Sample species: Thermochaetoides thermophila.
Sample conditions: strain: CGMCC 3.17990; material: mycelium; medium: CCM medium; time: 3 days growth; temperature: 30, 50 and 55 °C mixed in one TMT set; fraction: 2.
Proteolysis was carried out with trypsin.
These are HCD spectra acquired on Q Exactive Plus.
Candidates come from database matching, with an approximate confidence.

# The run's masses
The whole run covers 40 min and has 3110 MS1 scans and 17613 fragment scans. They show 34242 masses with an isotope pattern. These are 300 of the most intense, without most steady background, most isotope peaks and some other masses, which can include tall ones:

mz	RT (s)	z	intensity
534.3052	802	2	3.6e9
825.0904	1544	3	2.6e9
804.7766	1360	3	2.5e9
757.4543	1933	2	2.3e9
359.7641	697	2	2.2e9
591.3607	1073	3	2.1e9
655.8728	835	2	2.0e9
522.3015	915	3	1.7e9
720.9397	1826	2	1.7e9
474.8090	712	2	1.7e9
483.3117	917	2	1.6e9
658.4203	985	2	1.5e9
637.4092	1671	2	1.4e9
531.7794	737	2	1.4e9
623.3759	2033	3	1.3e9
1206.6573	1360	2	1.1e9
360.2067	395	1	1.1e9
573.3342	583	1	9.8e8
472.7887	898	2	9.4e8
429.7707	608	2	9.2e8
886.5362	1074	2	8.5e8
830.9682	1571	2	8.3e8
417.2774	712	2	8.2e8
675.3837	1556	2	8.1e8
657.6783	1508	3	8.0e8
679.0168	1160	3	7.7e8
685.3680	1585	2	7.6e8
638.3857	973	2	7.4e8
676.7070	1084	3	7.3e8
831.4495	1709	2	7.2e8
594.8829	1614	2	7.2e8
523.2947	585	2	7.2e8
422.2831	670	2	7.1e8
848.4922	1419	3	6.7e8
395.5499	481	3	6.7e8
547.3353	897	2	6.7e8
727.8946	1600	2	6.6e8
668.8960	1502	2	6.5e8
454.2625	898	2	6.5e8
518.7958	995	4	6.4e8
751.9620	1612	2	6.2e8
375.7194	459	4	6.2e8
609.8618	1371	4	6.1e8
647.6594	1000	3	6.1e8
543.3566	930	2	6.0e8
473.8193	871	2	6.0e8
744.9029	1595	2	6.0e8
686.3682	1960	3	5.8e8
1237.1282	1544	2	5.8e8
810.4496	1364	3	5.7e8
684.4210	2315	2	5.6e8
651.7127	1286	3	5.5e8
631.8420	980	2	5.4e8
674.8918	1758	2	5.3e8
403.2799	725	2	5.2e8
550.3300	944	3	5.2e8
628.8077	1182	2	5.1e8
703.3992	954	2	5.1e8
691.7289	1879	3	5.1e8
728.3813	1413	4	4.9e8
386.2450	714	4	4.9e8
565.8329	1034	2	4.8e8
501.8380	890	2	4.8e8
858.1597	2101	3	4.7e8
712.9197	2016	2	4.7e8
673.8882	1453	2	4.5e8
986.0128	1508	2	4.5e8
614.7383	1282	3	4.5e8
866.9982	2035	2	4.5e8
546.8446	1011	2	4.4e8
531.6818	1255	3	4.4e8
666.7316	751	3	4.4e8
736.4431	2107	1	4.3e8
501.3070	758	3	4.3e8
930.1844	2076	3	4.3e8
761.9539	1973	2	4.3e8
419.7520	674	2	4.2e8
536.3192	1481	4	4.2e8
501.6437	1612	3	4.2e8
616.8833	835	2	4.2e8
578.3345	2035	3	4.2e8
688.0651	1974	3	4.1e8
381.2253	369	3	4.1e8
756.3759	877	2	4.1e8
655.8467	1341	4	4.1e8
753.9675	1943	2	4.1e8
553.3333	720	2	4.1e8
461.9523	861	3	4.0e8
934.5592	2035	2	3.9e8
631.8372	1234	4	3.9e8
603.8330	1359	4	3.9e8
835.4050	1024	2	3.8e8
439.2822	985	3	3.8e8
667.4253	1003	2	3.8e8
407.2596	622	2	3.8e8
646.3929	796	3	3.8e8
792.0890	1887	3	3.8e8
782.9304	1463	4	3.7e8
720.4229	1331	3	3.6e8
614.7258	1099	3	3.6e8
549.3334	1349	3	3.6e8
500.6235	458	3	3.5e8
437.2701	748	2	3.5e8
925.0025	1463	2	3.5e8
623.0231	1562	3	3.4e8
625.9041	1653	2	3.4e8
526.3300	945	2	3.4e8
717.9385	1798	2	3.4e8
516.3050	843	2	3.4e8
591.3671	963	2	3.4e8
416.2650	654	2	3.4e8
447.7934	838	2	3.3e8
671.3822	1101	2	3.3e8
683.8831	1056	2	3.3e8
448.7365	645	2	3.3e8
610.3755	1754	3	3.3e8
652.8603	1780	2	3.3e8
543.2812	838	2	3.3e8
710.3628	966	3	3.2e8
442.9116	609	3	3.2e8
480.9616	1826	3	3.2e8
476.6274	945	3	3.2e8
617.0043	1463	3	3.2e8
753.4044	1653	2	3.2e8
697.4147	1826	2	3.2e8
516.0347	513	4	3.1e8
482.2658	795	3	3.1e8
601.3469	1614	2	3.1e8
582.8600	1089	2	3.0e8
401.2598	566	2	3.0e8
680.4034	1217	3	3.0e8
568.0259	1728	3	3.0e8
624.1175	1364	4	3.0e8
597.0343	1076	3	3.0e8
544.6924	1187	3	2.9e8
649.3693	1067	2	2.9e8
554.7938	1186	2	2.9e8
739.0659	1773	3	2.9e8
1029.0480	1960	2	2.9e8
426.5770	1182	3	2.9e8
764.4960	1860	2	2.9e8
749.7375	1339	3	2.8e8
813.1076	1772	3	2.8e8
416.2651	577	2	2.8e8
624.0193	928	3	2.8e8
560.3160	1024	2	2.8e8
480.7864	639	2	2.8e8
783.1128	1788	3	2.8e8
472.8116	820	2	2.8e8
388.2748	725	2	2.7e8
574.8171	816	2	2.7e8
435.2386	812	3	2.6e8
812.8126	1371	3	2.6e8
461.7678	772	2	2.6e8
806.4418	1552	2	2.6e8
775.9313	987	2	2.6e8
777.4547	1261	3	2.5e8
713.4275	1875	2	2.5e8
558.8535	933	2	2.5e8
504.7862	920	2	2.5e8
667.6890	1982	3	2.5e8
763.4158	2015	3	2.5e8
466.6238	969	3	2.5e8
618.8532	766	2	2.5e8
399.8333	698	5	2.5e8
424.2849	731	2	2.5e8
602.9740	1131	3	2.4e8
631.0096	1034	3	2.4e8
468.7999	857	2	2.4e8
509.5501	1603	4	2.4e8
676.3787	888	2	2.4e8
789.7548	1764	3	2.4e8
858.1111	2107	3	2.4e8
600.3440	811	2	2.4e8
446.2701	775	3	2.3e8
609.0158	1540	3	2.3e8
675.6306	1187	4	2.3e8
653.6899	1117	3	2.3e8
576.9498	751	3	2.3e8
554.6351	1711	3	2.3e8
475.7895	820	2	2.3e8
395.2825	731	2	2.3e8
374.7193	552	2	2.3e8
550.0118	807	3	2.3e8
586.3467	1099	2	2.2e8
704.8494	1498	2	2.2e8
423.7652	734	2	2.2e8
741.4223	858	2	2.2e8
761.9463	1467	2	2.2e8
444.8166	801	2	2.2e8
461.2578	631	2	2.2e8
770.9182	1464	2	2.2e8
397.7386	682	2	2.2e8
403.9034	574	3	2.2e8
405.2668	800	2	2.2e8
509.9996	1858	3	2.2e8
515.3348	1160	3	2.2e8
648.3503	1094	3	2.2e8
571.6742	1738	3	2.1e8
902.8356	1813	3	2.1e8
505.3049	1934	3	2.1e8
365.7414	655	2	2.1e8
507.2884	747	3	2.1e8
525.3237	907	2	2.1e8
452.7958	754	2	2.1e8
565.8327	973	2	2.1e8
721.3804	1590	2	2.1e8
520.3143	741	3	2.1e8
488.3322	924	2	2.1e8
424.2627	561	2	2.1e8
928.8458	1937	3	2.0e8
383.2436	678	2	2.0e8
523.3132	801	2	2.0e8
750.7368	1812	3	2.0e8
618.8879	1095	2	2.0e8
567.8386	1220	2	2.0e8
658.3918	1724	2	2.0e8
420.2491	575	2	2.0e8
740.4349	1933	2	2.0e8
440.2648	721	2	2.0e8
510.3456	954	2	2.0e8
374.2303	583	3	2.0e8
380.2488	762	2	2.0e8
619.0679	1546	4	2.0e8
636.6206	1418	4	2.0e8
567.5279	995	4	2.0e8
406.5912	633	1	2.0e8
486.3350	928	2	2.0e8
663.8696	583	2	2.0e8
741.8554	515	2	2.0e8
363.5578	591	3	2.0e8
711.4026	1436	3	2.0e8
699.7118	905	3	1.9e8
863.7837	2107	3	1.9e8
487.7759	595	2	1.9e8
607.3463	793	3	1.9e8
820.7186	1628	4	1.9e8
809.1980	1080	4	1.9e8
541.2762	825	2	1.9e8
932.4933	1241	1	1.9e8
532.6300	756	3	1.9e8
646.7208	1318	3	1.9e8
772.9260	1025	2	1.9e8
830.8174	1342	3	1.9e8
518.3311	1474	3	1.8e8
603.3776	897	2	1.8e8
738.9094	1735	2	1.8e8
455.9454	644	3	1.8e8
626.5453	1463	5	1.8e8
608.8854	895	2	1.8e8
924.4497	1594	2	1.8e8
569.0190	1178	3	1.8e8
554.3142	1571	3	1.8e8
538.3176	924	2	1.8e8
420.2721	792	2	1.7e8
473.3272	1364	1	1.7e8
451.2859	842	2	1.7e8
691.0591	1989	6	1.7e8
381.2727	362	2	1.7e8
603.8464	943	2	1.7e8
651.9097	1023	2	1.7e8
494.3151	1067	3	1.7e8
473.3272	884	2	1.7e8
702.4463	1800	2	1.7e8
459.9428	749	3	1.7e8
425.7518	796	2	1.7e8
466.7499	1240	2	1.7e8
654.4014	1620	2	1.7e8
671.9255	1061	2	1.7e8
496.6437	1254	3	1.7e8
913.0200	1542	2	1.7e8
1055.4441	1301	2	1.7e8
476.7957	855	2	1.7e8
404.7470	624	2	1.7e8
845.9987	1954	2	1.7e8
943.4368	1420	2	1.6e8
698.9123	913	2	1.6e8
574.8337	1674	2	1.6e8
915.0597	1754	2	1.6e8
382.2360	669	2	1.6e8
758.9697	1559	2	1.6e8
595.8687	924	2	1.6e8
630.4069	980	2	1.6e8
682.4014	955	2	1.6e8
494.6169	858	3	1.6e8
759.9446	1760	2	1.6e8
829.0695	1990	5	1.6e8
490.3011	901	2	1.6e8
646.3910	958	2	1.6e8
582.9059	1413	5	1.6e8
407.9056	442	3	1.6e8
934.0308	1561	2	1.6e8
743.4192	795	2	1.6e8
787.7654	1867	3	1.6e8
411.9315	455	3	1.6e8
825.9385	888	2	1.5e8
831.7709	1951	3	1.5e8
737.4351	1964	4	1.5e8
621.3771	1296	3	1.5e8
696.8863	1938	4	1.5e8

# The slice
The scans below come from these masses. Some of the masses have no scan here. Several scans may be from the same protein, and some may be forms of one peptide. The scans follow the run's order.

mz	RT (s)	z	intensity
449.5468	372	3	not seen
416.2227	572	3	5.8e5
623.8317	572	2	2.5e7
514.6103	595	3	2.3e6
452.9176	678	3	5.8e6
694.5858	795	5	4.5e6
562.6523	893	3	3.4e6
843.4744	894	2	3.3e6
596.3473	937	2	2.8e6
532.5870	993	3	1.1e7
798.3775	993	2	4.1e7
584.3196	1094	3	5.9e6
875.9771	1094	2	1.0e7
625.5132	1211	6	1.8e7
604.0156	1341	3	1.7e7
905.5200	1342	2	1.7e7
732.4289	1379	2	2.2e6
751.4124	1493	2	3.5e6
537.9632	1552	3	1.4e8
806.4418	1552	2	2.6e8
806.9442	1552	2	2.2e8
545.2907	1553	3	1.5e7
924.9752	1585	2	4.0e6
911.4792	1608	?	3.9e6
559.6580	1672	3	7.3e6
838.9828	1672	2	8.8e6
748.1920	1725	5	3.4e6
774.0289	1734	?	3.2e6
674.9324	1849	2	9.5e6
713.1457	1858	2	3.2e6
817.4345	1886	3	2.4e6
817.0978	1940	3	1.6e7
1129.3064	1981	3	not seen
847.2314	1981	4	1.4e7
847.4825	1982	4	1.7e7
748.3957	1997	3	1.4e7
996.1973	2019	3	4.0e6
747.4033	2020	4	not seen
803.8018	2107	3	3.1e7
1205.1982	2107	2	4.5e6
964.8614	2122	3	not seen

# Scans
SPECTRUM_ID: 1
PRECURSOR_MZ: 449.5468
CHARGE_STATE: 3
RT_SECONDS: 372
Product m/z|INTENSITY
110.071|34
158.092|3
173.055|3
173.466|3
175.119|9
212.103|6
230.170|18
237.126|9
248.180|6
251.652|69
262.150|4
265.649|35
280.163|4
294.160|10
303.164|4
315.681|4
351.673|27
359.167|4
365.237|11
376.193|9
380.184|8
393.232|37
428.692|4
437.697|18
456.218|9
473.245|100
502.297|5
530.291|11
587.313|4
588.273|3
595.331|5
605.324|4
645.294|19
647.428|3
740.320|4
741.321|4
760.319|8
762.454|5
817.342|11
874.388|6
Ions assigned: 175.119 = y1; 262.150 = y2; 376.193 = y3; 473.245 = y4; 237.126 = y4^2+; 588.273 = y5; 645.294 = y6; 760.319 = y7; 817.342 = y8; 393.232 = b1; 530.291 = b2; 265.649 = b2^2+; 587.313 = b3; 294.160 = b3^2+; 351.673 = b4^2+; 380.184 = b5^2+; 874.388 = b6; 437.697 = b6^2+; 158.092 = y1-NH3; 359.167 = y3-NH3; 456.218 = y4-NH3; 428.692 = b6-H2O^2+; 365.237 = a1; 502.297 = a2; 173.055 = internal-GN(deam); 212.103 = internal-PN; 110.071 = imm H; 230.170 = whole tag
Peptide matches:
- (tmt)-YHGN(deam)GDPNSR	0.99
From: Lactose permease-like protein (CTHT_0055680, G0SC27, Chaetomium thermophilum)

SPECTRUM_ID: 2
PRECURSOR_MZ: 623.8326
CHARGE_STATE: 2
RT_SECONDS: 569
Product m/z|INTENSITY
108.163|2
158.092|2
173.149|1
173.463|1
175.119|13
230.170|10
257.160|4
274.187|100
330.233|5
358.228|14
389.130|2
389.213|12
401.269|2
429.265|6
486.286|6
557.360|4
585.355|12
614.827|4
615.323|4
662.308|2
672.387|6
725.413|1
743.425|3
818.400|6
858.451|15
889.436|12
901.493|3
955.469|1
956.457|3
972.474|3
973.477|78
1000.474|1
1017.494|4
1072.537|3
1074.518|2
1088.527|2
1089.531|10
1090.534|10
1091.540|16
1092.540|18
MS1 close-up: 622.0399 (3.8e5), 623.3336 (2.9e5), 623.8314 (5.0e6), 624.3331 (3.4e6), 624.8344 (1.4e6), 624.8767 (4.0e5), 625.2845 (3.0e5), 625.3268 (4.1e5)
Ions assigned: 175.119 = y1; 274.187 = y2; 389.213 = y3; 662.308 = y6; 818.400 = y8; 889.436 = y9; 358.228 = b1; 429.265 = b2; 486.286 = b3; 585.355 = b4; 672.387 = b5; 743.425 = b6; 858.451 = b7; 973.477 = b8; 1072.537 = b9; 158.092 = y1-NH3; 257.160 = y2-NH3; 725.413 = b6-H2O; 955.469 = b8-H2O; 956.457 = b8-NH3; 330.233 = a1; 401.269 = a2; 557.360 = a4; 614.827 = prec-H2O^2+; 615.323 = prec-NH3^2+; 389.130 = internal-SADD; 230.170 = whole tag
Peptide matches:
- (tmt)-QAGVSADDVR	0.99
From: Heat shock protein 70-like protein (CTHT_0015230, G0S1X9, Chaetomium thermophilum)

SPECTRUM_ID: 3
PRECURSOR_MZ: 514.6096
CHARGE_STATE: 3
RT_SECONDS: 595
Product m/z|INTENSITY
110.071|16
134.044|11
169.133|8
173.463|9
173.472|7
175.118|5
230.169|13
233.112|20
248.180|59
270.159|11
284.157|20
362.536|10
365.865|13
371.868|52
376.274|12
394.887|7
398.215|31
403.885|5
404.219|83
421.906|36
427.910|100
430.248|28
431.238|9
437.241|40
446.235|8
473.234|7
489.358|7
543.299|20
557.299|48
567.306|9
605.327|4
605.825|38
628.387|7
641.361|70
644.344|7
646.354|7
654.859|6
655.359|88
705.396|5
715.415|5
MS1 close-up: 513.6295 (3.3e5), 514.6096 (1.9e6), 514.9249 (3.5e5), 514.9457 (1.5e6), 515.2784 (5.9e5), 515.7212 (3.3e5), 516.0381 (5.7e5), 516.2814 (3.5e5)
Ions assigned: -
Peptide matches: no confident match

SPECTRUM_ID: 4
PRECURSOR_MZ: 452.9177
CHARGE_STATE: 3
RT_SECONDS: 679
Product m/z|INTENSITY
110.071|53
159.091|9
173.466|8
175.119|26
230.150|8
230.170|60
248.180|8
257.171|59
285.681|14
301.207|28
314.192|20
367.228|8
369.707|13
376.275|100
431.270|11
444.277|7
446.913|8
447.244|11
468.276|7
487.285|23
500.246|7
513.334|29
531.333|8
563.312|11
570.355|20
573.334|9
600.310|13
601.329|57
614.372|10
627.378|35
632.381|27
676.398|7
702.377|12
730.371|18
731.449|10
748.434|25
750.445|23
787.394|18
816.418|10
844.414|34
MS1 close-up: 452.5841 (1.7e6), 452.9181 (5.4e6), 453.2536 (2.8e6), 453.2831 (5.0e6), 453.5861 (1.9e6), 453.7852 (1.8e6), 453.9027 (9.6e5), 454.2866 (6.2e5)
Ions assigned: 376.275 = y1; 513.334 = y2; 257.171 = y2^2+; 570.355 = y3; 285.681 = y3^2+; 627.378 = y4; 314.192 = y4^2+; 301.207 = b1; 487.285 = b2; 601.329 = b3; 730.371 = b4; 787.394 = b5; 844.414 = b6; 369.707 = y5-H2O^2+; 573.334 = a3; 702.377 = a4; 816.418 = a6; 446.913 = prec-H2O^3+; 447.244 = prec-NH3^3+; 110.071 = imm H; 159.091 = imm W; 230.170 = whole tag
Peptide matches:
- (tmt)-AWNEGGHK(tmt)	0.99
From: MYND-type domain-containing protein (CTHT_0062990, G0SE98, Chaetomium thermophilum)

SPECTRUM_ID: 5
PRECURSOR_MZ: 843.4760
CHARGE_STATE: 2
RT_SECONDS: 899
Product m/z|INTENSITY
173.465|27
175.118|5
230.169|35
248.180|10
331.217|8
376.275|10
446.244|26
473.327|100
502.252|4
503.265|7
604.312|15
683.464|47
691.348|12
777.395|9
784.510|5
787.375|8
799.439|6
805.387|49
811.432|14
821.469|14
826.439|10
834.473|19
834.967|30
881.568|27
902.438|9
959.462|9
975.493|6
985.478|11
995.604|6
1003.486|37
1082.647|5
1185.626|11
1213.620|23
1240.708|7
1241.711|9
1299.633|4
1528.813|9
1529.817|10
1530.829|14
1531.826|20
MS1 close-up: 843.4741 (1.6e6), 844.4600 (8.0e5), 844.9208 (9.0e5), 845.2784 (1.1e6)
Ions assigned: 376.275 = y1; 473.327 = y2; 683.464 = y4; 784.510 = y5; 881.568 = y6; 995.604 = y7; 1082.647 = y8; 1240.708 = y10; 331.217 = b1; 446.244 = b2; 503.265 = b3; 604.312 = b4; 691.348 = b5; 805.387 = b6; 902.438 = b7; 1003.486 = b8; 1213.620 = b10; 787.375 = b6-H2O; 985.478 = b8-H2O; 777.395 = a6; 975.493 = a8; 1185.626 = a10; 834.473 = prec-H2O^2+; 834.967 = prec-NH3^2+; 230.169 = whole tag; 1241.711 = y10 M+1
Peptide matches:
- (tmt)-TDGTSNPTPLPK(tmt)	0.99
From: non-specific serine/threonine protein kinase (CTHT_0024900, G0S5N5, Chaetomium thermophilum)

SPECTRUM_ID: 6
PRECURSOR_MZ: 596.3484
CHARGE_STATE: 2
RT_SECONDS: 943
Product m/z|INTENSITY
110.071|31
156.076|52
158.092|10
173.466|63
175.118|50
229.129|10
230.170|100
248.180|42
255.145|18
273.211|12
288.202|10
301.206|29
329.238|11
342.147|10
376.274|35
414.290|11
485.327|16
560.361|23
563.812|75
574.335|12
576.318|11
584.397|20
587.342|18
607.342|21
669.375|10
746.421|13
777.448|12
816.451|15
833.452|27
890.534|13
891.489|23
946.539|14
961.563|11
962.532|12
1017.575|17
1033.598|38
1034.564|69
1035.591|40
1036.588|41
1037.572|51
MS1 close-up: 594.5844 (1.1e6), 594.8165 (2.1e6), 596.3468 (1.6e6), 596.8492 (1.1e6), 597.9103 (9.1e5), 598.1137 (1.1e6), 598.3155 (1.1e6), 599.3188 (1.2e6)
Ions assigned: 175.118 = y1; 891.489 = y9; 301.206 = b1; 576.318 = b4; 746.421 = b6; 833.452 = b7; 946.539 = b8; 1017.575 = b9; 158.092 = y1-NH3; 229.129 = y2-NH3; 273.211 = a1; 587.342 = prec-H2O^2+; 230.170 = whole tag
Peptide matches:
- (tmt)-ASSTLGSLAR	0.99
From: GPI transamidase component PIG-S-like protein (CTHT_0047690, G0SAT3, Chaetomium thermophilum)
Another precursor seems to contribute: (tmt)-AIAVAC(cam)K(tmt), 2+, precursor 595.87. Ions: 376.274 = y1; 414.290 = b2; 485.327 = b3; 584.397 = b4; 607.342 = y3; 777.448 = y5; 890.534 = y6

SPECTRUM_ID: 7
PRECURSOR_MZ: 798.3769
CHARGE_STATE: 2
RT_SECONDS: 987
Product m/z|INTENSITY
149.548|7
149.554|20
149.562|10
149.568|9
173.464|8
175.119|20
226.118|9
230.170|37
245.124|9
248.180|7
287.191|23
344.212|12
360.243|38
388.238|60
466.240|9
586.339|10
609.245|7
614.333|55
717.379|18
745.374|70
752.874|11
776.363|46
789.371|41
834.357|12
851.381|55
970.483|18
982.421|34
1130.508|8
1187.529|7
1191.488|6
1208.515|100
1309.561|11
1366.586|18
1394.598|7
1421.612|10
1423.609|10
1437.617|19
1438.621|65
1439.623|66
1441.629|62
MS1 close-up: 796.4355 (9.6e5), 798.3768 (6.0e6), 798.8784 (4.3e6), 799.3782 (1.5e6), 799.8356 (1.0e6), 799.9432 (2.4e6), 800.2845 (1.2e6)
Ions assigned: 175.119 = y1; 466.240 = y4; 851.381 = y7; 982.421 = y8; 1208.515 = y10; 1309.561 = y11; 287.191 = b1; 388.238 = b2; 614.333 = b4; 745.374 = b5; 970.483 = b7; 1130.508 = b8; 1187.529 = b9; 245.124 = y2-NH3; 609.245 = y5-NH3; 834.357 = y7-NH3; 1191.488 = y10-NH3; 360.243 = a2; 586.339 = a4; 717.379 = a5; 789.371 = prec-H2O^2+; 226.118 = internal-PQ; 230.170 = whole tag
Peptide matches:
- (tmt)-GTPEMPQC(cam)GFSR	0.99
From: Monothiol glutaredoxin-5, mitochondrial (CTHT_0061790, G0SFE8, Chaetomium thermophilum)

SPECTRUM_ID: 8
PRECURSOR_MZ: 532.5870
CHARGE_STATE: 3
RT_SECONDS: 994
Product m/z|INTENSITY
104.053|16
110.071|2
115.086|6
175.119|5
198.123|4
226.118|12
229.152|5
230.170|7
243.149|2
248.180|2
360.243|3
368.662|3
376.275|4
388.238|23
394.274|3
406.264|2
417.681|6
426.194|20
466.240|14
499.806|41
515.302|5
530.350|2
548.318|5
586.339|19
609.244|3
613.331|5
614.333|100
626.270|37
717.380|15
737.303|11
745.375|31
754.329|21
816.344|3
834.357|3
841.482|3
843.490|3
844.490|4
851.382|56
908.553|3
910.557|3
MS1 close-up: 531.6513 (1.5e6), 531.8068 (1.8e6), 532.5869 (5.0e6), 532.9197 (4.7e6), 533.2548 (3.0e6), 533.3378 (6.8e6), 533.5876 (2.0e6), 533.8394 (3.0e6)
Same neutral mass as scan 7, in a different charge state and at about the same time. Recurring here: that scan's b2, b4, b5, y1, y4 and y7.
Ions assigned: 175.119 = y1; 466.240 = y4; 626.270 = y5; 754.329 = y6; 851.382 = y7; 426.194 = y7^2+; 388.238 = b2; 614.333 = b4; 745.375 = b5; 609.244 = y5-NH3; 737.303 = y6-NH3; 368.662 = y6-H2O^2+; 834.357 = y7-NH3; 417.681 = y7-NH3^2+; 360.243 = a2; 586.339 = a4; 717.380 = a5; 198.123 = internal-PQ-CO; 226.118 = internal-PQ; 104.053 = imm M; 230.170 = whole tag
Peptide matches:
- (tmt)-GTPEMPQC(cam)GFSR	0.99
From: Monothiol glutaredoxin-5, mitochondrial (CTHT_0061790, G0SFE8, Chaetomium thermophilum)

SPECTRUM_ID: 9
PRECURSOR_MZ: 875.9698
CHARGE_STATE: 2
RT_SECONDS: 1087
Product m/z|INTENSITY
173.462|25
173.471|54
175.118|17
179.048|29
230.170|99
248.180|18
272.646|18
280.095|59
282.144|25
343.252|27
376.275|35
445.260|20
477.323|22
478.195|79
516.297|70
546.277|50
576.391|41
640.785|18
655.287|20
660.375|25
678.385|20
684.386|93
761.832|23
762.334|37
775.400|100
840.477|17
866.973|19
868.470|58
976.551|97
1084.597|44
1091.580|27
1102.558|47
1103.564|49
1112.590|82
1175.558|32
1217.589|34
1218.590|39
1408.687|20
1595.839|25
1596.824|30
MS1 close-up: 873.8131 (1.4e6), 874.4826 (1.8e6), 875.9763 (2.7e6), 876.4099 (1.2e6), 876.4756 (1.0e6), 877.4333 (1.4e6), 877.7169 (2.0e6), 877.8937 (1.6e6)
Ions assigned: 376.275 = y1; 477.323 = y2; 576.391 = y3; 976.551 = y7; 1091.580 = y8; 1408.687 = y11; 343.252 = b1; 660.375 = b4; 775.400 = b5; 1175.558 = b9; 866.973 = prec-H2O^2+; 230.170 = whole tag
Peptide matches:
- (tmt)-LTSEN(deam)GEVDVTK(tmt)	0.90
From: Heat shock protein 70-like protein (CTHT_0015230, G0S1X9, Chaetomium thermophilum)

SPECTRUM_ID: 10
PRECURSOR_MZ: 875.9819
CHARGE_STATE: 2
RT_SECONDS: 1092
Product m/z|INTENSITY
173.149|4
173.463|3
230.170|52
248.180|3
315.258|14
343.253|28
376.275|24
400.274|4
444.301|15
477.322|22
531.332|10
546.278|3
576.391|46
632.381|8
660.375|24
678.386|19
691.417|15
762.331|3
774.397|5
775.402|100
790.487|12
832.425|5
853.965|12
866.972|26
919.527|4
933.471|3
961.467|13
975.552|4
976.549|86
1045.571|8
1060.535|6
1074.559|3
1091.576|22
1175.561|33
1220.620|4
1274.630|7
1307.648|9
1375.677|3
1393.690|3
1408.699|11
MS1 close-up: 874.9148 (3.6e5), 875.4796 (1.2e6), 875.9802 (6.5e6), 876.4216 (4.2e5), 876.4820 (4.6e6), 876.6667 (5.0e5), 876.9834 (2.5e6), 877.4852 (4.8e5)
The same precursor as scan 9 and at about the same time. Shared peaks include that scan's b5, b9, y1, y2, y3, y7, y8 and y11.
Ions assigned: 376.275 = y1; 477.322 = y2; 576.391 = y3; 691.417 = y4; 790.487 = y5; 919.527 = y6; 976.549 = y7; 1091.576 = y8; 1220.620 = y9; 1307.648 = y10; 1408.699 = y11; 343.253 = b1; 444.301 = b2; 531.332 = b3; 660.375 = b4; 775.402 = b5; 832.425 = b6; 961.467 = b7; 1060.535 = b8; 1175.561 = b9; 1274.630 = b10; 1375.677 = b11; 1074.559 = y8-NH3; 315.258 = a1; 632.381 = a4; 933.471 = a7; 866.972 = prec-H2O^2+; 230.170 = whole tag
Peptide matches:
- (tmt)-LTSEN(deam)GEVDVTK(tmt)	0.90
From: Heat shock protein 70-like protein (CTHT_0015230, G0S1X9, Chaetomium thermophilum)

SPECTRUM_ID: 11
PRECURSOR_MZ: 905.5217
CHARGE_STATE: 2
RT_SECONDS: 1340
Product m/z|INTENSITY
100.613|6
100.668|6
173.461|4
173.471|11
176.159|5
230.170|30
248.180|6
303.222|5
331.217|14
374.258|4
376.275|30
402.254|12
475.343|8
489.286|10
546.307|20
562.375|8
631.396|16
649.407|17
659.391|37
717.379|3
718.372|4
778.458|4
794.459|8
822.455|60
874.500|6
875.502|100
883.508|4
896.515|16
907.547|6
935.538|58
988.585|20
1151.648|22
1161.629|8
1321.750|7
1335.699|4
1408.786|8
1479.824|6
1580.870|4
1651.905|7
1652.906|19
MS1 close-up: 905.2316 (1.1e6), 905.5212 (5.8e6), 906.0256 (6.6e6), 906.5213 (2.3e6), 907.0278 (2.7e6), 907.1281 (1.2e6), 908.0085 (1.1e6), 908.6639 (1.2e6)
Ions assigned: 376.275 = y1; 475.343 = y2; 562.375 = y3; 649.407 = y4; 875.502 = y6; 988.585 = y7; 1151.648 = y8; 1321.750 = y10; 1408.786 = y11; 1479.824 = y12; 331.217 = b1; 402.254 = b2; 489.286 = b3; 546.307 = b4; 659.391 = b5; 822.455 = b6; 935.538 = b7; 1161.629 = b9; 1335.699 = b11; 631.396 = y4-H2O; 303.222 = a1; 374.258 = a2; 794.459 = a6; 907.547 = a7; 896.515 = prec-H2O^2+; 230.170 = whole tag
Peptide matches:
- (tmt)-TASGIYLPESSVK(tmt)	0.99
From: Putative mitochondrial 10 kDa heat shock protein (CTHT_0031390, G0S4L1, Chaetomium thermophilum)

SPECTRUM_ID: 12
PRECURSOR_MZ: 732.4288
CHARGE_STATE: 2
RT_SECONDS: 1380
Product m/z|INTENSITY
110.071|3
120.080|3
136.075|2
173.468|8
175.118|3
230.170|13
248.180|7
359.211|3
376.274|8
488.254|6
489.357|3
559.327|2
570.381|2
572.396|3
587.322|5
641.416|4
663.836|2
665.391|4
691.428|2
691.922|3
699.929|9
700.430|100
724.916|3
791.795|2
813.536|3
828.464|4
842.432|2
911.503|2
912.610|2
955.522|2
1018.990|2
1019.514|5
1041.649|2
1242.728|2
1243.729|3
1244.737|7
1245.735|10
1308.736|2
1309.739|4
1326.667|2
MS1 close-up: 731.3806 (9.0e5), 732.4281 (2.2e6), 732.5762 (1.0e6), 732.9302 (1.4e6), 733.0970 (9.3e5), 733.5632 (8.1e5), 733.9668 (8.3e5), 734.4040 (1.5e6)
Ions assigned: 376.274 = y1; 489.357 = y2; 359.211 = b1; 488.254 = b2; 587.322 = b3; 828.464 = b5; 572.396 = y3-CH4SO; 813.536 = y5-CH4SO; 912.610 = y6-CH4SO; 1041.649 = y7-CH4SO; 911.503 = b6-CH4SO; 559.327 = a3; 700.430 = prec-CH4SO^2+; 230.170 = whole tag
Peptide matches:
- (tmt)-EEVLQM(ox)LK(tmt)	0.90
From: Rhodanese-like domain-containing protein (CTHT_0064090, G0SEK7, Chaetomium thermophilum)

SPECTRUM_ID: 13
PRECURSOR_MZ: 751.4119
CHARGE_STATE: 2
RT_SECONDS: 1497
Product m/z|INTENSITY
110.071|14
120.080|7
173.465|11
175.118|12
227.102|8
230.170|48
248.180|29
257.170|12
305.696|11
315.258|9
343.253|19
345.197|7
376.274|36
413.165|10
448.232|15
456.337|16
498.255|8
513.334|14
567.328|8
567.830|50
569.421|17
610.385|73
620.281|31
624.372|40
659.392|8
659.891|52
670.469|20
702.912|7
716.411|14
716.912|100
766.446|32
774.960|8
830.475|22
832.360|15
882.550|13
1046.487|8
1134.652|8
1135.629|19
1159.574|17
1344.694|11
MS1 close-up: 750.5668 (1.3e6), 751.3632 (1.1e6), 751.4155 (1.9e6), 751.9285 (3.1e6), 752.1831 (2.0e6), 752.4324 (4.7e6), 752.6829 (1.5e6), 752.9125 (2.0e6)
Ions assigned: 175.118 = y1; 448.232 = y3; 620.281 = y5; 832.360 = y7; 1046.487 = y9; 1159.574 = y10; 343.253 = b1; 456.337 = b2; 569.421 = b3; 670.469 = b4; 882.550 = b6; 315.258 = a1; 230.170 = whole tag
Peptide matches:
- (tmt)-ILLTPN(deam)GDC(cam)IR	0.99
From: General negative regulator of transcription subunit 4 (CTHT_0043390, G0S8U0, Chaetomium thermophilum)

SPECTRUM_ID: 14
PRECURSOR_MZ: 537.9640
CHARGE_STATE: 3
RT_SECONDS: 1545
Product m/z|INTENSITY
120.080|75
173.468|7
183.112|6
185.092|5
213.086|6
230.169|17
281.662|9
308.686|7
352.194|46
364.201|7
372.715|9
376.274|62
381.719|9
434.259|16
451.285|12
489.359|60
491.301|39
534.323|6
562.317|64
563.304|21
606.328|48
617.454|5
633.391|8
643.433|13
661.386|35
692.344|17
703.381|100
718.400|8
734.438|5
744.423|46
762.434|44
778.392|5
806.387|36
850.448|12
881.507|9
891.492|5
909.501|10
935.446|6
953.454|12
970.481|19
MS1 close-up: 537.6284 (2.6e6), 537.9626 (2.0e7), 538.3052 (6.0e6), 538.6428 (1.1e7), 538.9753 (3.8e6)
Ions assigned: 376.274 = y1; 491.301 = y2; 606.328 = y3; 703.381 = y4; 352.194 = y4^2+; 850.448 = y5; 434.259 = b2; 562.317 = b3; 661.386 = b4; 762.434 = b5; 909.501 = b6; 744.423 = b5-H2O; 891.492 = b6-H2O; 534.323 = a3; 633.391 = a4; 734.438 = a5; 881.507 = a6; 185.092 = internal-PD-CO; 213.086 = internal-PD; 120.080 = imm F; 230.169 = whole tag
Peptide matches:
- (tmt)-GFQVTFPDDK(tmt)	0.99
From: Inhibitor I9 domain-containing protein (CTHT_0030080, G0S3P0, Chaetomium thermophilum)

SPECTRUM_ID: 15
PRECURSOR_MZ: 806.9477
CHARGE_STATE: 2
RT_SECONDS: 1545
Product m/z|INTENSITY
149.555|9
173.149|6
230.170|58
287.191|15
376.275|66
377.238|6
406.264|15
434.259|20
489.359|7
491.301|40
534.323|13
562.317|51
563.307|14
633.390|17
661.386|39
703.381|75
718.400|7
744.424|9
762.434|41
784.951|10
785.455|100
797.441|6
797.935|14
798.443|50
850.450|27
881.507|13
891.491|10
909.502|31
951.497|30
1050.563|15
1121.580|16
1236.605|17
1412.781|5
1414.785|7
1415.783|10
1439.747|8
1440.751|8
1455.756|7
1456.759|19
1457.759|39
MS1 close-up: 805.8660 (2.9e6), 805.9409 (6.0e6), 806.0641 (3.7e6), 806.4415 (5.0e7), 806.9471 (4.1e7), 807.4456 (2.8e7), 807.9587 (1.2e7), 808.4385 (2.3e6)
Ions assigned: 376.275 = y1; 491.301 = y2; 703.381 = y4; 850.450 = y5; 951.497 = y6; 1050.563 = y7; 287.191 = b1; 434.259 = b2; 562.317 = b3; 661.386 = b4; 762.434 = b5; 909.502 = b6; 1121.580 = b8; 1236.605 = b9; 744.424 = b5-H2O; 891.491 = b6-H2O; 406.264 = a2; 534.323 = a3; 633.390 = a4; 881.507 = a6; 797.441 = prec-H2O^2+; 797.935 = prec-NH3^2+; 230.170 = whole tag; 798.443 = prec-NH3^2+ M+1
Peptide matches:
- (tmt)-GFQVTFPDDK(tmt) with an M+1 precursor	0.90
From: Inhibitor I9 domain-containing protein (CTHT_0030080, G0S3P0, Chaetomium thermophilum)

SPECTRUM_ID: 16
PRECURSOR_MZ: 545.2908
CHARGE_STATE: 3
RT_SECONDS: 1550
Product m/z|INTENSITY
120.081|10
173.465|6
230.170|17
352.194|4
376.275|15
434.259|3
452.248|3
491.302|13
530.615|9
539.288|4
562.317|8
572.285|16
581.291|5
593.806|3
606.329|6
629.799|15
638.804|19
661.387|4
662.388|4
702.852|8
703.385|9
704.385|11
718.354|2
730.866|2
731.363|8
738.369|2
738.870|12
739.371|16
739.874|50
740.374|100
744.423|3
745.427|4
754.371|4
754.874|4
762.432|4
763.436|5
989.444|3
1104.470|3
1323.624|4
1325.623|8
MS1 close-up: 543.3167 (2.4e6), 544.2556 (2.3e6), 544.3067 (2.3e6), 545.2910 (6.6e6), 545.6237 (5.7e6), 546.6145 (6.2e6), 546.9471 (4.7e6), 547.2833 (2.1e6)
Ions assigned: -
Peptide matches: no peptide assigned

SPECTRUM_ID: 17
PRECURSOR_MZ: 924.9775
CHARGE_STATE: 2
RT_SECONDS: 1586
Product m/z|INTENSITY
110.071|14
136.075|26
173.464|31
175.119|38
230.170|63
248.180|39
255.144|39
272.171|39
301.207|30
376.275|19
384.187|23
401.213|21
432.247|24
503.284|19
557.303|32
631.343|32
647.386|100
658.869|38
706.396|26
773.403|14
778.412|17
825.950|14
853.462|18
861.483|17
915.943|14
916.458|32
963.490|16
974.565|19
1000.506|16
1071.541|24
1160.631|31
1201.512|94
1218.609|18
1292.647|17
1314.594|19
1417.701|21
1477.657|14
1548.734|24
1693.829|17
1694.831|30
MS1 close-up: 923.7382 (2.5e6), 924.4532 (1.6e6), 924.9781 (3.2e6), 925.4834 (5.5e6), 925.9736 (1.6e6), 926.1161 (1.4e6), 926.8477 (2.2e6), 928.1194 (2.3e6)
Ions assigned: 175.119 = y1; 401.213 = y3; 557.303 = y5; 1000.506 = y9; 1071.541 = y10; 1218.609 = y11; 1417.701 = y13; 1548.734 = y14; 301.207 = b1; 432.247 = b2; 503.284 = b3; 631.343 = b4; 778.412 = b5; 963.490 = b7; 1292.647 = b10; 384.187 = y3-NH3; 916.458 = prec-NH3^2+; 230.170 = whole tag
Peptide matches:
- (tmt)-AMAQFANSLEGVPER	0.98
From: Peptide hydrolase (CTHT_0050060, G0SBF2, Chaetomium thermophilum)

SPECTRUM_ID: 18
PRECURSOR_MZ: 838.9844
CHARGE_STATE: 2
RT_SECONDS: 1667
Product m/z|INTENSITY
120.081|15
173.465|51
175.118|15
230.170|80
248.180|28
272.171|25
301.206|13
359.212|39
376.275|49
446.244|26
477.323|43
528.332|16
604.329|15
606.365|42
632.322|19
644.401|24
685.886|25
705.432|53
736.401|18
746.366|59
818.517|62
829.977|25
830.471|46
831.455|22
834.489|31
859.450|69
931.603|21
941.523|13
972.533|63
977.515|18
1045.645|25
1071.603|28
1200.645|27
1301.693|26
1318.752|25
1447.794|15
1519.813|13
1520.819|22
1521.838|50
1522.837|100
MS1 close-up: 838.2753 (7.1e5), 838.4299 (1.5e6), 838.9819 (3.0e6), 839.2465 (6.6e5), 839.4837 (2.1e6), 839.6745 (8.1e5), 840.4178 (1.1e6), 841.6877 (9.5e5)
Ions assigned: 376.275 = y1; 477.323 = y2; 606.365 = y3; 705.432 = y4; 818.517 = y5; 931.603 = y6; 1045.645 = y7; 1318.752 = y9; 359.212 = b1; 446.244 = b2; 632.322 = b3; 746.366 = b4; 859.450 = b5; 972.533 = b6; 1071.603 = b7; 1200.645 = b8; 1301.693 = b9; 604.329 = a3; 831.455 = a5; 829.977 = prec-H2O^2+; 830.471 = prec-NH3^2+; 230.170 = whole tag
Peptide matches:
- (tmt)-ESWNIIVETK(tmt)	0.99
From: Peptide hydrolase (CTHT_0050060, G0SBF2, Chaetomium thermophilum)

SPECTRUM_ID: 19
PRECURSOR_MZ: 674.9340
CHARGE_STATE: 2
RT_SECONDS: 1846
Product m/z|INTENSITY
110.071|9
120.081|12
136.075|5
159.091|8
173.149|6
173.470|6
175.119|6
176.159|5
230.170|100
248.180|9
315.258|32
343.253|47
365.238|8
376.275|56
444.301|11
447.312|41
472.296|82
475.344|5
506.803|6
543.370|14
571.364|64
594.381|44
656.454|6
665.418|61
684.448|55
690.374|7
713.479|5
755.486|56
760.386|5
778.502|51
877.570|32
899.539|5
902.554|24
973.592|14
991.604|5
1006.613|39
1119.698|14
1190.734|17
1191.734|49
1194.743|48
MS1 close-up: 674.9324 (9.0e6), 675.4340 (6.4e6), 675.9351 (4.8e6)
Ions assigned: 376.275 = y1; 447.312 = y2; 594.381 = y3; 665.418 = y4; 778.502 = y5; 877.570 = y6; 1006.613 = y7; 343.253 = b1; 472.296 = b2; 571.364 = b3; 684.448 = b4; 755.486 = b5; 902.554 = b6; 973.592 = b7; 315.258 = a1; 444.301 = a2; 543.370 = a3; 656.454 = a4; 120.081 = imm F; 230.170 = whole tag
Peptide matches:
- (tmt)-IEVLAFAK(tmt)	0.99
From: Protein kinase domain-containing protein (CTHT_0047180, G0S9U2, Chaetomium thermophilum)

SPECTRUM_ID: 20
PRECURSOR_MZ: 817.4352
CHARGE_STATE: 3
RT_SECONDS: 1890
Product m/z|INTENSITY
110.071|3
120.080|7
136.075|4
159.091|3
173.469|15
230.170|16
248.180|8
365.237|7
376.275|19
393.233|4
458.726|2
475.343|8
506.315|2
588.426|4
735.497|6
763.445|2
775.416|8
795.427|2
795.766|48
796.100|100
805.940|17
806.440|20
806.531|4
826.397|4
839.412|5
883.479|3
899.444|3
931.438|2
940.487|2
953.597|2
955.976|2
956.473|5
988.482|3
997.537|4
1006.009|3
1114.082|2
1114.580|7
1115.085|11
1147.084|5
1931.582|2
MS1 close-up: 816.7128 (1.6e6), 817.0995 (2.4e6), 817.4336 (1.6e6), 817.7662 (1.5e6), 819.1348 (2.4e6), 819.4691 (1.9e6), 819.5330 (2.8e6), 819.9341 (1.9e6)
Ions assigned: 376.275 = y1; 475.343 = y2; 588.426 = y3; 735.497 = y4; 806.531 = y5; 953.597 = y6; 805.940 = y12^2+; 393.233 = b1; 506.315 = b2; 839.412 = b5; 931.438 = b14^2+; 775.416 = b5-CH4SO; 365.237 = a1; 795.766 = prec-CH4SO^3+; 120.080 = imm F; 136.075 = imm Y; 230.170 = whole tag; 796.100 = prec-CH4SO^3+ M+1; 806.440 = y12^2+ M+1
Peptide matches:
- (tmt)-YLM(ox)AN(deam)GRDEEAFAFLVK(tmt) with an M+1 precursor	0.90
From: Lactose permease-like protein (CTHT_0055680, G0SC27, Chaetomium thermophilum)

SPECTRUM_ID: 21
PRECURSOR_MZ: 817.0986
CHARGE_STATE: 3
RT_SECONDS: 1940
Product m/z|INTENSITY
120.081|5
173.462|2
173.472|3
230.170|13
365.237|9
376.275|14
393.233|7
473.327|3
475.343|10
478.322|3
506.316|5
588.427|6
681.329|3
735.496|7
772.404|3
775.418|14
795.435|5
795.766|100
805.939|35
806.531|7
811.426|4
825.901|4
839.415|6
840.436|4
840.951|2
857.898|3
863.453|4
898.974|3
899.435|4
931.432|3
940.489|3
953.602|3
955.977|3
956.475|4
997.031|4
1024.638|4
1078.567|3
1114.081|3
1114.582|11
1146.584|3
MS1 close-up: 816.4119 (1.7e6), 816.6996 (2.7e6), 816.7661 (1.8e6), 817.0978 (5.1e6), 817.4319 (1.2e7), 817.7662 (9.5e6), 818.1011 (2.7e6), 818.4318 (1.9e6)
Ions assigned: 376.275 = y1; 475.343 = y2; 588.427 = y3; 735.496 = y4; 806.531 = y5; 953.602 = y6; 1024.638 = y7; 805.939 = y12^2+; 863.453 = y13^2+; 898.974 = y14^2+; 393.233 = b1; 506.316 = b2; 839.415 = b5; 857.898 = b13^2+; 931.432 = b14^2+; 775.418 = b5-CH4SO; 365.237 = a1; 478.322 = a2; 795.766 = prec-CH4SO^3+; 811.426 = prec-NH3^3+; 120.081 = imm F; 230.170 = whole tag
Peptide matches:
- (tmt)-YLM(ox)AN(deam)GRDEEAFAFLVK(tmt)	0.99
From: Lactose permease-like protein (CTHT_0055680, G0SC27, Chaetomium thermophilum)

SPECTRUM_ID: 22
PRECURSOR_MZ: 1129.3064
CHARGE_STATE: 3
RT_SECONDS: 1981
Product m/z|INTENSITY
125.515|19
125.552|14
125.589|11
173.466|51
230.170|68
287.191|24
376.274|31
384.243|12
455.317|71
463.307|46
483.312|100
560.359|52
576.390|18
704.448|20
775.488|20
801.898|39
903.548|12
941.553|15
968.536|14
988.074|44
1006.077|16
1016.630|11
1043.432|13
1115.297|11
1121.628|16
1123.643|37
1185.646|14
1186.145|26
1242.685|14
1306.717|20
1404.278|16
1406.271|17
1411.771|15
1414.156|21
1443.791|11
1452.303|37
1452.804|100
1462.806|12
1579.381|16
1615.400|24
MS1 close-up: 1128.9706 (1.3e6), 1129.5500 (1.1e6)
Ions assigned: 376.274 = y1; 463.307 = y2; 576.390 = y3; 704.448 = y4; 775.488 = y5; 903.548 = y6; 1016.630 = y7; 988.074 = y13^2+; 1452.303 = y21^2+; 968.536 = y21^3+; 287.191 = b1; 384.243 = b2; 483.312 = b3; 1411.771 = b11; 941.553 = b13^2+; 1006.077 = b14^2+; 1185.646 = b17^2+; 1443.791 = y21-NH3^2+; 455.317 = a3; 230.170 = whole tag; 1186.145 = b17^2+ M+1; 1452.804 = y21^2+ M+1
Peptide matches:
- (tmt)-GPVPPLYTLEDLK(tmt)ETEELQAQISK(tmt)	0.99
From: Heat shock protein 70-like protein (CTHT_0015230, G0S1X9, Chaetomium thermophilum)

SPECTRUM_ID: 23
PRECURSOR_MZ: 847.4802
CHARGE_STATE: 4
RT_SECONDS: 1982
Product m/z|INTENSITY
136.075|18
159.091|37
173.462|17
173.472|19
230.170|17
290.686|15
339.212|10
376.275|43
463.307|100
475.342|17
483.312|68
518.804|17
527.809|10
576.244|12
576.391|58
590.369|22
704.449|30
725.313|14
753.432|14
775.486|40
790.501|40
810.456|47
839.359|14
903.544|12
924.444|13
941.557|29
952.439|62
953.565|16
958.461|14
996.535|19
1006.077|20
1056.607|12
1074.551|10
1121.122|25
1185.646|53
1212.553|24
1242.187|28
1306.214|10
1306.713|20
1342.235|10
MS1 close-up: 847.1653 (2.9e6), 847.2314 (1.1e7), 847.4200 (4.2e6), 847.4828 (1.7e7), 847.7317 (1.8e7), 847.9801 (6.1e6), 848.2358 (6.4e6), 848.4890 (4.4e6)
Ions assigned: 376.275 = y1; 463.307 = y2; 576.391 = y3; 704.449 = y4; 775.486 = y5; 903.544 = y6; 483.312 = b3; 790.501 = b6; 953.565 = b7; 941.557 = b13^2+; 1006.077 = b14^2+; 1056.607 = b15^2+; 1121.122 = b16^2+; 1185.646 = b17^2+; 1242.187 = b18^2+; 1306.214 = b19^2+; 136.075 = imm Y; 230.170 = whole tag; 1306.713 = b19^2+ M+1
Peptide matches:
- (tmt)-GPVPPLYTLEDLK(tmt)ETEELQAQISK(tmt) with an M+1 precursor	0.99
From: Heat shock protein 70-like protein (CTHT_0015230, G0S1X9, Chaetomium thermophilum)

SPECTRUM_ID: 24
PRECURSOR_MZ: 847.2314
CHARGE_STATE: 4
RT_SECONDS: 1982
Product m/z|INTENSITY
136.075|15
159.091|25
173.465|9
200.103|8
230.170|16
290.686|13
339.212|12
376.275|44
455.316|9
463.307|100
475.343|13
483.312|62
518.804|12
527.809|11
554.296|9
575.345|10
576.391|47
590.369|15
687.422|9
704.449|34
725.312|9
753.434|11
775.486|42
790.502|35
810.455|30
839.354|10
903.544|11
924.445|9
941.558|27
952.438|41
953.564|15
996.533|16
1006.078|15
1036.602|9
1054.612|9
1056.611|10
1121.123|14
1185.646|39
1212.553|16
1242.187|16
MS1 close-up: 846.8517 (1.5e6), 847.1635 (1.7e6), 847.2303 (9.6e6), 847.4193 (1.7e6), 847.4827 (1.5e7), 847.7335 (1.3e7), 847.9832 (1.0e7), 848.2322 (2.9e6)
Same neutral mass as scan 22, at another charge and at about the same time. The peaks in common include that scan's b14^2+, b17^2+, y1, y2, y3, y4, y5 and y6.
Ions assigned: 376.275 = y1; 463.307 = y2; 576.391 = y3; 704.449 = y4; 775.486 = y5; 903.544 = y6; 483.312 = b3; 790.502 = b6; 953.564 = b7; 1054.612 = b8; 941.558 = b13^2+; 1006.078 = b14^2+; 1056.611 = b15^2+; 1121.123 = b16^2+; 1185.646 = b17^2+; 1242.187 = b18^2+; 687.422 = y4-NH3; 1036.602 = b8-H2O; 455.316 = a3; 200.103 = internal-QA; 136.075 = imm Y; 230.170 = whole tag
Peptide matches:
- (tmt)-GPVPPLYTLEDLK(tmt)ETEELQAQISK(tmt)	0.99
From: Heat shock protein 70-like protein (CTHT_0015230, G0S1X9, Chaetomium thermophilum)

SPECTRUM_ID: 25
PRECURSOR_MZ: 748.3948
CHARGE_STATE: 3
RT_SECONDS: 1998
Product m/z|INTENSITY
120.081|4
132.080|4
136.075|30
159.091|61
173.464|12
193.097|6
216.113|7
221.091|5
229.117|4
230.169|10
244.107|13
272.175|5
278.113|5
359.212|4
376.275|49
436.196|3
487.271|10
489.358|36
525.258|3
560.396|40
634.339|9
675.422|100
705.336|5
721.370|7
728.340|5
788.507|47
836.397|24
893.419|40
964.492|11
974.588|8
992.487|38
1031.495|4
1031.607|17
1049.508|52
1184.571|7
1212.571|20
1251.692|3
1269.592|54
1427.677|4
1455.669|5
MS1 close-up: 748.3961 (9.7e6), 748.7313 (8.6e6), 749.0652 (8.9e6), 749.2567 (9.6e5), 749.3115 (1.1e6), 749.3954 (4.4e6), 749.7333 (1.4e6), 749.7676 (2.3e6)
Ions assigned: 376.275 = y1; 489.358 = y2; 560.396 = y3; 675.422 = y4; 788.507 = y5; 974.588 = y6; 1031.607 = y7; 1251.692 = y9; 359.212 = b1; 487.271 = b2; 634.339 = b3; 721.370 = b4; 836.397 = b5; 893.419 = b6; 992.487 = b7; 1049.508 = b8; 1212.571 = b9; 1269.592 = b10; 1455.669 = b11; 1031.495 = b8-H2O; 964.492 = a7; 1184.571 = a9; 1427.677 = a11; 193.097 = internal-GY-CO; 216.113 = internal-GW-CO; 221.091 = internal-GY; 229.117 = internal-ID; 244.107 = internal-GW; 278.113 = internal-GYG; 120.081 = imm F; 136.075 = imm Y; 159.091 = imm W; 230.169 = whole tag
Peptide matches:
- (tmt)-EQFSDGVGYGWIDALK(tmt)	0.99
From: asparagine synthase (glutamine-hydrolyzing) (CTHT_0063130, G0SEB2, Chaetomium thermophilum)

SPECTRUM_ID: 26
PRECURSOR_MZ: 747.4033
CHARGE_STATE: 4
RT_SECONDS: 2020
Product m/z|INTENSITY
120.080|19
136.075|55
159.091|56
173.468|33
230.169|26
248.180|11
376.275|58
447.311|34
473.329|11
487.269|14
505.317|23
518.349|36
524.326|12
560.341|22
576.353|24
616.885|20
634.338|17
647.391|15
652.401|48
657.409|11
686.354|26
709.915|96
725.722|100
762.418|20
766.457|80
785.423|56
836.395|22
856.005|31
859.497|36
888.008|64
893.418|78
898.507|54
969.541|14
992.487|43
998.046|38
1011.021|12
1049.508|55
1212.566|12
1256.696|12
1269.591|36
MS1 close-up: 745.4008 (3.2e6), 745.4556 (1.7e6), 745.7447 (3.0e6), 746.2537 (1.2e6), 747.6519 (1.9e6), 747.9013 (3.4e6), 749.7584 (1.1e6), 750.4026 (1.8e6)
Against scan 25, this peptide measures about 743.42 Da heavier. Recurring here: that scan's b3, b5, b6, b7, b8, b9, b10 and y1.
Ions assigned: 376.275 = y1; 505.317 = y2; 576.353 = y3; 647.391 = y4; 762.418 = y5; 560.341 = y6^2+; 616.885 = y7^2+; 652.401 = y8^2+; 709.915 = y9^2+; 766.457 = y10^2+; 859.497 = y11^2+; 888.008 = y12^2+; 969.541 = y13^2+; 998.046 = y14^2+; 487.269 = b2; 634.338 = b3; 836.395 = b5; 893.418 = b6; 992.487 = b7; 1049.508 = b8; 1212.566 = b9; 1269.591 = b10; 657.409 = internal-DALK(tmt); 120.080 = imm F; 136.075 = imm Y; 159.091 = imm W; 230.169 = whole tag
Peptide matches:
- (tmt)-EQFSDGVGYGWIDALK(tmt)DAAEK(tmt)	0.90
From: asparagine synthase (glutamine-hydrolyzing) (CTHT_0063130, G0SEB2, Chaetomium thermophilum)

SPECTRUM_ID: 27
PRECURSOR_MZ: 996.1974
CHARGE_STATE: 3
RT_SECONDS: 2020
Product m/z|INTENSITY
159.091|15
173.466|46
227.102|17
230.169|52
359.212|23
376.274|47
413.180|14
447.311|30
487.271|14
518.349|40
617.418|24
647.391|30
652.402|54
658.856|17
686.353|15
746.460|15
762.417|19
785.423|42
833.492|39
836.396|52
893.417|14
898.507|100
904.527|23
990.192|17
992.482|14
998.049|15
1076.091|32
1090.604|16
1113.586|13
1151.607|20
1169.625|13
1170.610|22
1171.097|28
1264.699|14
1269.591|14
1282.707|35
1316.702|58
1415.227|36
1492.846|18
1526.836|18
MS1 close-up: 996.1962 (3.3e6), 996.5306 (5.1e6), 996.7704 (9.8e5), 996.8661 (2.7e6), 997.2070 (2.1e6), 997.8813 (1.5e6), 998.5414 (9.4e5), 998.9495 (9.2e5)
The same neutral mass as scan 26, in a different charge state and at about the same time. Shared peaks include scan 26's b6, b7, b10, y1, y4, y5, y8^2+ and y14^2+.
Ions assigned: 376.274 = y1; 647.391 = y4; 762.417 = y5; 652.402 = y8^2+; 998.049 = y14^2+; 1076.091 = y16^2+; 359.212 = b1; 487.271 = b2; 836.396 = b5; 893.417 = b6; 992.482 = b7; 1269.591 = b10; 990.192 = prec-H2O^3+; 159.091 = imm W; 230.169 = whole tag
Peptide matches:
- (tmt)-EQFSDGVGYGWIDALK(tmt)DAAEK(tmt)	0.98
From: asparagine synthase (glutamine-hydrolyzing) (CTHT_0063130, G0SEB2, Chaetomium thermophilum)

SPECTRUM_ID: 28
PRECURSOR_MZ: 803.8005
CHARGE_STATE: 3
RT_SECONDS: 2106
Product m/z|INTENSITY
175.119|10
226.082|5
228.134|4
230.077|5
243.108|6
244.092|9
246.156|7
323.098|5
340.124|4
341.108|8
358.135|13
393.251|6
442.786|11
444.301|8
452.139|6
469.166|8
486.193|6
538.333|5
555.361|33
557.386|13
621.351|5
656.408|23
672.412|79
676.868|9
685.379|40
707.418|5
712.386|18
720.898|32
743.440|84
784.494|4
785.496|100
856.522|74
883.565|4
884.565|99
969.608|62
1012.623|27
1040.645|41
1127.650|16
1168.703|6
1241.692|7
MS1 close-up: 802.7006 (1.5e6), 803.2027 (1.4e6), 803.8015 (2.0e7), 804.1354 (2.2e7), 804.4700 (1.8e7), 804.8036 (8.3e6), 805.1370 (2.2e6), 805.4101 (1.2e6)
Ions assigned: 175.119 = y1; 246.156 = y2; 555.361 = y5; 656.408 = y6; 743.440 = y7; 856.522 = y8; 969.608 = y9; 1040.645 = y10; 1168.703 = y11; 444.301 = b2; 557.386 = b3; 672.412 = b4; 785.496 = b5; 884.565 = b6; 1012.623 = b7; 1127.650 = b8; 1241.692 = b9; 538.333 = y5-NH3; 228.134 = internal-VQ; 230.077 = internal-DN; 243.108 = internal-NQ; 244.092 = internal-QD; 358.135 = internal-QDN; 486.193 = internal-QDNQ
Peptide matches:
- (tmt)-TLLDLVQDNQALLSTPIVAR	0.99
From: Mannose-6-phosphate isomerase (CTHT_0040500, G0SA00, Chaetomium thermophilum)

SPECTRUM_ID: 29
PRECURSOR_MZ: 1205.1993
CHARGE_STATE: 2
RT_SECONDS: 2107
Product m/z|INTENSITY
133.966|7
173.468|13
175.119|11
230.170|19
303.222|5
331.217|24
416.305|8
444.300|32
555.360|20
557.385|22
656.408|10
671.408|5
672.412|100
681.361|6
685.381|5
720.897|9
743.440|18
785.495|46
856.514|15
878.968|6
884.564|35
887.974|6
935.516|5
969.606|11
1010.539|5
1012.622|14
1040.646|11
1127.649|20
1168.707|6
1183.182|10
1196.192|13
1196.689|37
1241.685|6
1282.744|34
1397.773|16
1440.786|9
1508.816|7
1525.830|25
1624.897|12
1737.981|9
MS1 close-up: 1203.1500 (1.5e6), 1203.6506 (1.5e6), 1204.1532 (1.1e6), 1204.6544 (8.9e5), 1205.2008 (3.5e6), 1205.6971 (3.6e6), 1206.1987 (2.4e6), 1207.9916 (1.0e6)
The same neutral mass as scan 28, in a different charge state and at about the same time. Shared peaks include scan 28's b9, y1, y5, y6, y7, y9, y10 and y11.
Ions assigned: 175.119 = y1; 555.360 = y5; 656.408 = y6; 743.440 = y7; 969.606 = y9; 1040.646 = y10; 1168.707 = y11; 1282.744 = y12; 1397.773 = y13; 1525.830 = y14; 1624.897 = y15; 1737.981 = y16; 331.217 = b1; 444.300 = b2; 557.385 = b3; 672.412 = b4; 785.495 = b5; 884.564 = b6; 1012.622 = b7; 1127.649 = b8; 1241.685 = b9; 1440.786 = b11; 1508.816 = y14-NH3; 303.222 = a1; 416.305 = a2; 1196.192 = prec-H2O^2+; 1196.689 = prec-NH3^2+; 230.170 = whole tag
Peptide matches:
- (tmt)-TLLDLVQDNQALLSTPIVAR	0.99
From: Mannose-6-phosphate isomerase (CTHT_0040500, G0SA00, Chaetomium thermophilum)

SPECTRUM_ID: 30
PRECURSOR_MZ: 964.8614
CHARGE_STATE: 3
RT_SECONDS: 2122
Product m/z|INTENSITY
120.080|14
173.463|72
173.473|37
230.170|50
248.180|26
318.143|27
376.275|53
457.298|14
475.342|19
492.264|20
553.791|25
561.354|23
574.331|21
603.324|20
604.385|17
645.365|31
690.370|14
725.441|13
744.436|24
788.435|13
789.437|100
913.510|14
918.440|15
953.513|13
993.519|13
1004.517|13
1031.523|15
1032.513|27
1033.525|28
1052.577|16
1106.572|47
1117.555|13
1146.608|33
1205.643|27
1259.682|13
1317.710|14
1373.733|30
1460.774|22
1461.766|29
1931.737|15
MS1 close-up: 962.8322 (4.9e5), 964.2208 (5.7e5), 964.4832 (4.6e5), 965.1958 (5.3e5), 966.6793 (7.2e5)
Ions assigned: 574.331 = y5; 645.365 = y6; 744.436 = y7; 1146.608 = y11; 1259.682 = y12; 1373.733 = y14; 1460.774 = y15; 690.370 = b4; 789.437 = b5; 1106.572 = b8; 1205.643 = b9; 913.510 = y19-NH3^2+; 725.441 = b5-CH4SO; 318.143 = internal-PYG; 230.170 = whole tag; 1461.766 = y15 M+1
Peptide matches:
- (tmt)-LM(ox)AEVPYGVLLSGGLDSSLVASIAQR with an M+1 precursor	0.90
From: asparagine synthase (glutamine-hydrolyzing) (CTHT_0063130, G0SEB2, Chaetomium thermophilum)

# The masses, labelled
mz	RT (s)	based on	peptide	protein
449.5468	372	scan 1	(tmt)-YHGN(deam)GDPNSR	Lactose permease-like protein (G0SC27)
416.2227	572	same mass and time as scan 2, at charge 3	(tmt)-QAGVSADDVR	Heat shock protein 70-like protein (G0S1X9)
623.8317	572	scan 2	(tmt)-QAGVSADDVR	Heat shock protein 70-like protein (G0S1X9)
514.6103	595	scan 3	unassigned	-
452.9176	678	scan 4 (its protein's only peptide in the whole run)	(tmt)-AWNEGGHK(tmt)	MYND-type domain-containing protein (G0SE98) (rests on one peptide)
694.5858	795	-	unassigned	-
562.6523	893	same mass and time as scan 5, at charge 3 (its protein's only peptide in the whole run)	(tmt)-TDGTSNPTPLPK(tmt)	non-specific serine/threonine protein kinase (G0S5N5) (rests on one peptide)
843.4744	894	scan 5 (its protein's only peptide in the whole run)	(tmt)-TDGTSNPTPLPK(tmt)	non-specific serine/threonine protein kinase (G0S5N5) (rests on one peptide)
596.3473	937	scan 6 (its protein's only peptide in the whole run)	(tmt)-ASSTLGSLAR	GPI transamidase component PIG-S-like protein (G0SAT3) (rests on one peptide)
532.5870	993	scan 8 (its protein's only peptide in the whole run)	(tmt)-GTPEMPQC(cam)GFSR	Monothiol glutaredoxin-5, mitochondrial (G0SFE8) (rests on one peptide)
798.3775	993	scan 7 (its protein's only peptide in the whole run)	(tmt)-GTPEMPQC(cam)GFSR	Monothiol glutaredoxin-5, mitochondrial (G0SFE8) (rests on one peptide)
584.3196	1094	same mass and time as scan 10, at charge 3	(tmt)-LTSEN(deam)GEVDVTK(tmt)	Heat shock protein 70-like protein (G0S1X9)
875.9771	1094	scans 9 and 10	(tmt)-LTSEN(deam)GEVDVTK(tmt)	Heat shock protein 70-like protein (G0S1X9)
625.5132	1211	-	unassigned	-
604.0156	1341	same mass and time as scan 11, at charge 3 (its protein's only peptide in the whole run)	(tmt)-TASGIYLPESSVK(tmt)	Putative mitochondrial 10 kDa heat shock protein (G0S4L1) (rests on one peptide)
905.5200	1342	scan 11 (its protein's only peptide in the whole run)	(tmt)-TASGIYLPESSVK(tmt)	Putative mitochondrial 10 kDa heat shock protein (G0S4L1) (rests on one peptide)
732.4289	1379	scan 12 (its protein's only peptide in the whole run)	(tmt)-EEVLQM(ox)LK(tmt)	Rhodanese-like domain-containing protein (G0SEK7) (rests on one peptide)
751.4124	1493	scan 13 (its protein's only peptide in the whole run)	(tmt)-ILLTPN(deam)GDC(cam)IR	General negative regulator of transcription subunit 4 (G0S8U0) (rests on one peptide)
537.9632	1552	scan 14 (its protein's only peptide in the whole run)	(tmt)-GFQVTFPDDK(tmt)	Inhibitor I9 domain-containing protein (G0S3P0) (rests on one peptide)
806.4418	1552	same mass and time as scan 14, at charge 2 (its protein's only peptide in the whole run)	(tmt)-GFQVTFPDDK(tmt)	Inhibitor I9 domain-containing protein (G0S3P0) (rests on one peptide)
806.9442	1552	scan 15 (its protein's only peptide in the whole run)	(tmt)-GFQVTFPDDK(tmt) with an M+1 precursor	Inhibitor I9 domain-containing protein (G0S3P0) (rests on one peptide)
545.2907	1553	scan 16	unassigned	-
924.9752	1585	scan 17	(tmt)-AMAQFANSLEGVPER	Peptide hydrolase (G0SBF2)
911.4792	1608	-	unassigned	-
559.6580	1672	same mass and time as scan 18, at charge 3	(tmt)-ESWNIIVETK(tmt)	Peptide hydrolase (G0SBF2)
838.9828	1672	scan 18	(tmt)-ESWNIIVETK(tmt)	Peptide hydrolase (G0SBF2)
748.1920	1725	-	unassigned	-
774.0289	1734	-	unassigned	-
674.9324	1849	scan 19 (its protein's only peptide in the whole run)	(tmt)-IEVLAFAK(tmt)	Protein kinase domain-containing protein (G0S9U2) (rests on one peptide)
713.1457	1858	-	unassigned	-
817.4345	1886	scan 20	(tmt)-YLM(ox)AN(deam)GRDEEAFAFLVK(tmt) with an M+1 precursor	Lactose permease-like protein (G0SC27)
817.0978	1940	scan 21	(tmt)-YLM(ox)AN(deam)GRDEEAFAFLVK(tmt)	Lactose permease-like protein (G0SC27)
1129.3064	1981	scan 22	(tmt)-GPVPPLYTLEDLK(tmt)ETEELQAQISK(tmt)	Heat shock protein 70-like protein (G0S1X9)
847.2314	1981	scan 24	(tmt)-GPVPPLYTLEDLK(tmt)ETEELQAQISK(tmt)	Heat shock protein 70-like protein (G0S1X9)
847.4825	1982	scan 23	(tmt)-GPVPPLYTLEDLK(tmt)ETEELQAQISK(tmt) with an M+1 precursor	Heat shock protein 70-like protein (G0S1X9)
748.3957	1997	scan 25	(tmt)-EQFSDGVGYGWIDALK(tmt)	asparagine synthase (glutamine-hydrolyzing) (G0SEB2)
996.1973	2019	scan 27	(tmt)-EQFSDGVGYGWIDALK(tmt)DAAEK(tmt)	asparagine synthase (glutamine-hydrolyzing) (G0SEB2)
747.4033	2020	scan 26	(tmt)-EQFSDGVGYGWIDALK(tmt)DAAEK(tmt)	asparagine synthase (glutamine-hydrolyzing) (G0SEB2)
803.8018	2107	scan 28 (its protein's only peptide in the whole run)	(tmt)-TLLDLVQDNQALLSTPIVAR	Mannose-6-phosphate isomerase (G0SA00) (rests on one peptide)
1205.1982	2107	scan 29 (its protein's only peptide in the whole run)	(tmt)-TLLDLVQDNQALLSTPIVAR	Mannose-6-phosphate isomerase (G0SA00) (rests on one peptide)
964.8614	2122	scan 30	(tmt)-LM(ox)AEVPYGVLLSGGLDSSLVASIAQR with an M+1 precursor	asparagine synthase (glutamine-hydrolyzing) (G0SEB2)

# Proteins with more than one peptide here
- Scans 1, 20 and 21: 2 peptides of Lactose permease-like protein (CTHT_0055680, G0SC27, Chaetomium thermophilum). These scans cover residues 253-279 of its 550 residues.
- Scans 2, 9, 10, 22, 23 and 24: 3 peptides of Heat shock protein 70-like protein (CTHT_0015230, G0S1X9, Chaetomium thermophilum). These scans cover residues 310-319, 559-570 and 886-909 of its 1037 residues.
- Scans 17 and 18: 2 peptides of Peptide hydrolase (CTHT_0050060, G0SBF2, Chaetomium thermophilum). These scans cover residues 242-251 and 430-444 of its 486 residues.
- Scans 25, 26, 27 and 30: 3 peptides of asparagine synthase (glutamine-hydrolyzing) (CTHT_0063130, G0SEB2, Chaetomium thermophilum). These scans cover residues 216-241 and 474-494 of its 565 residues.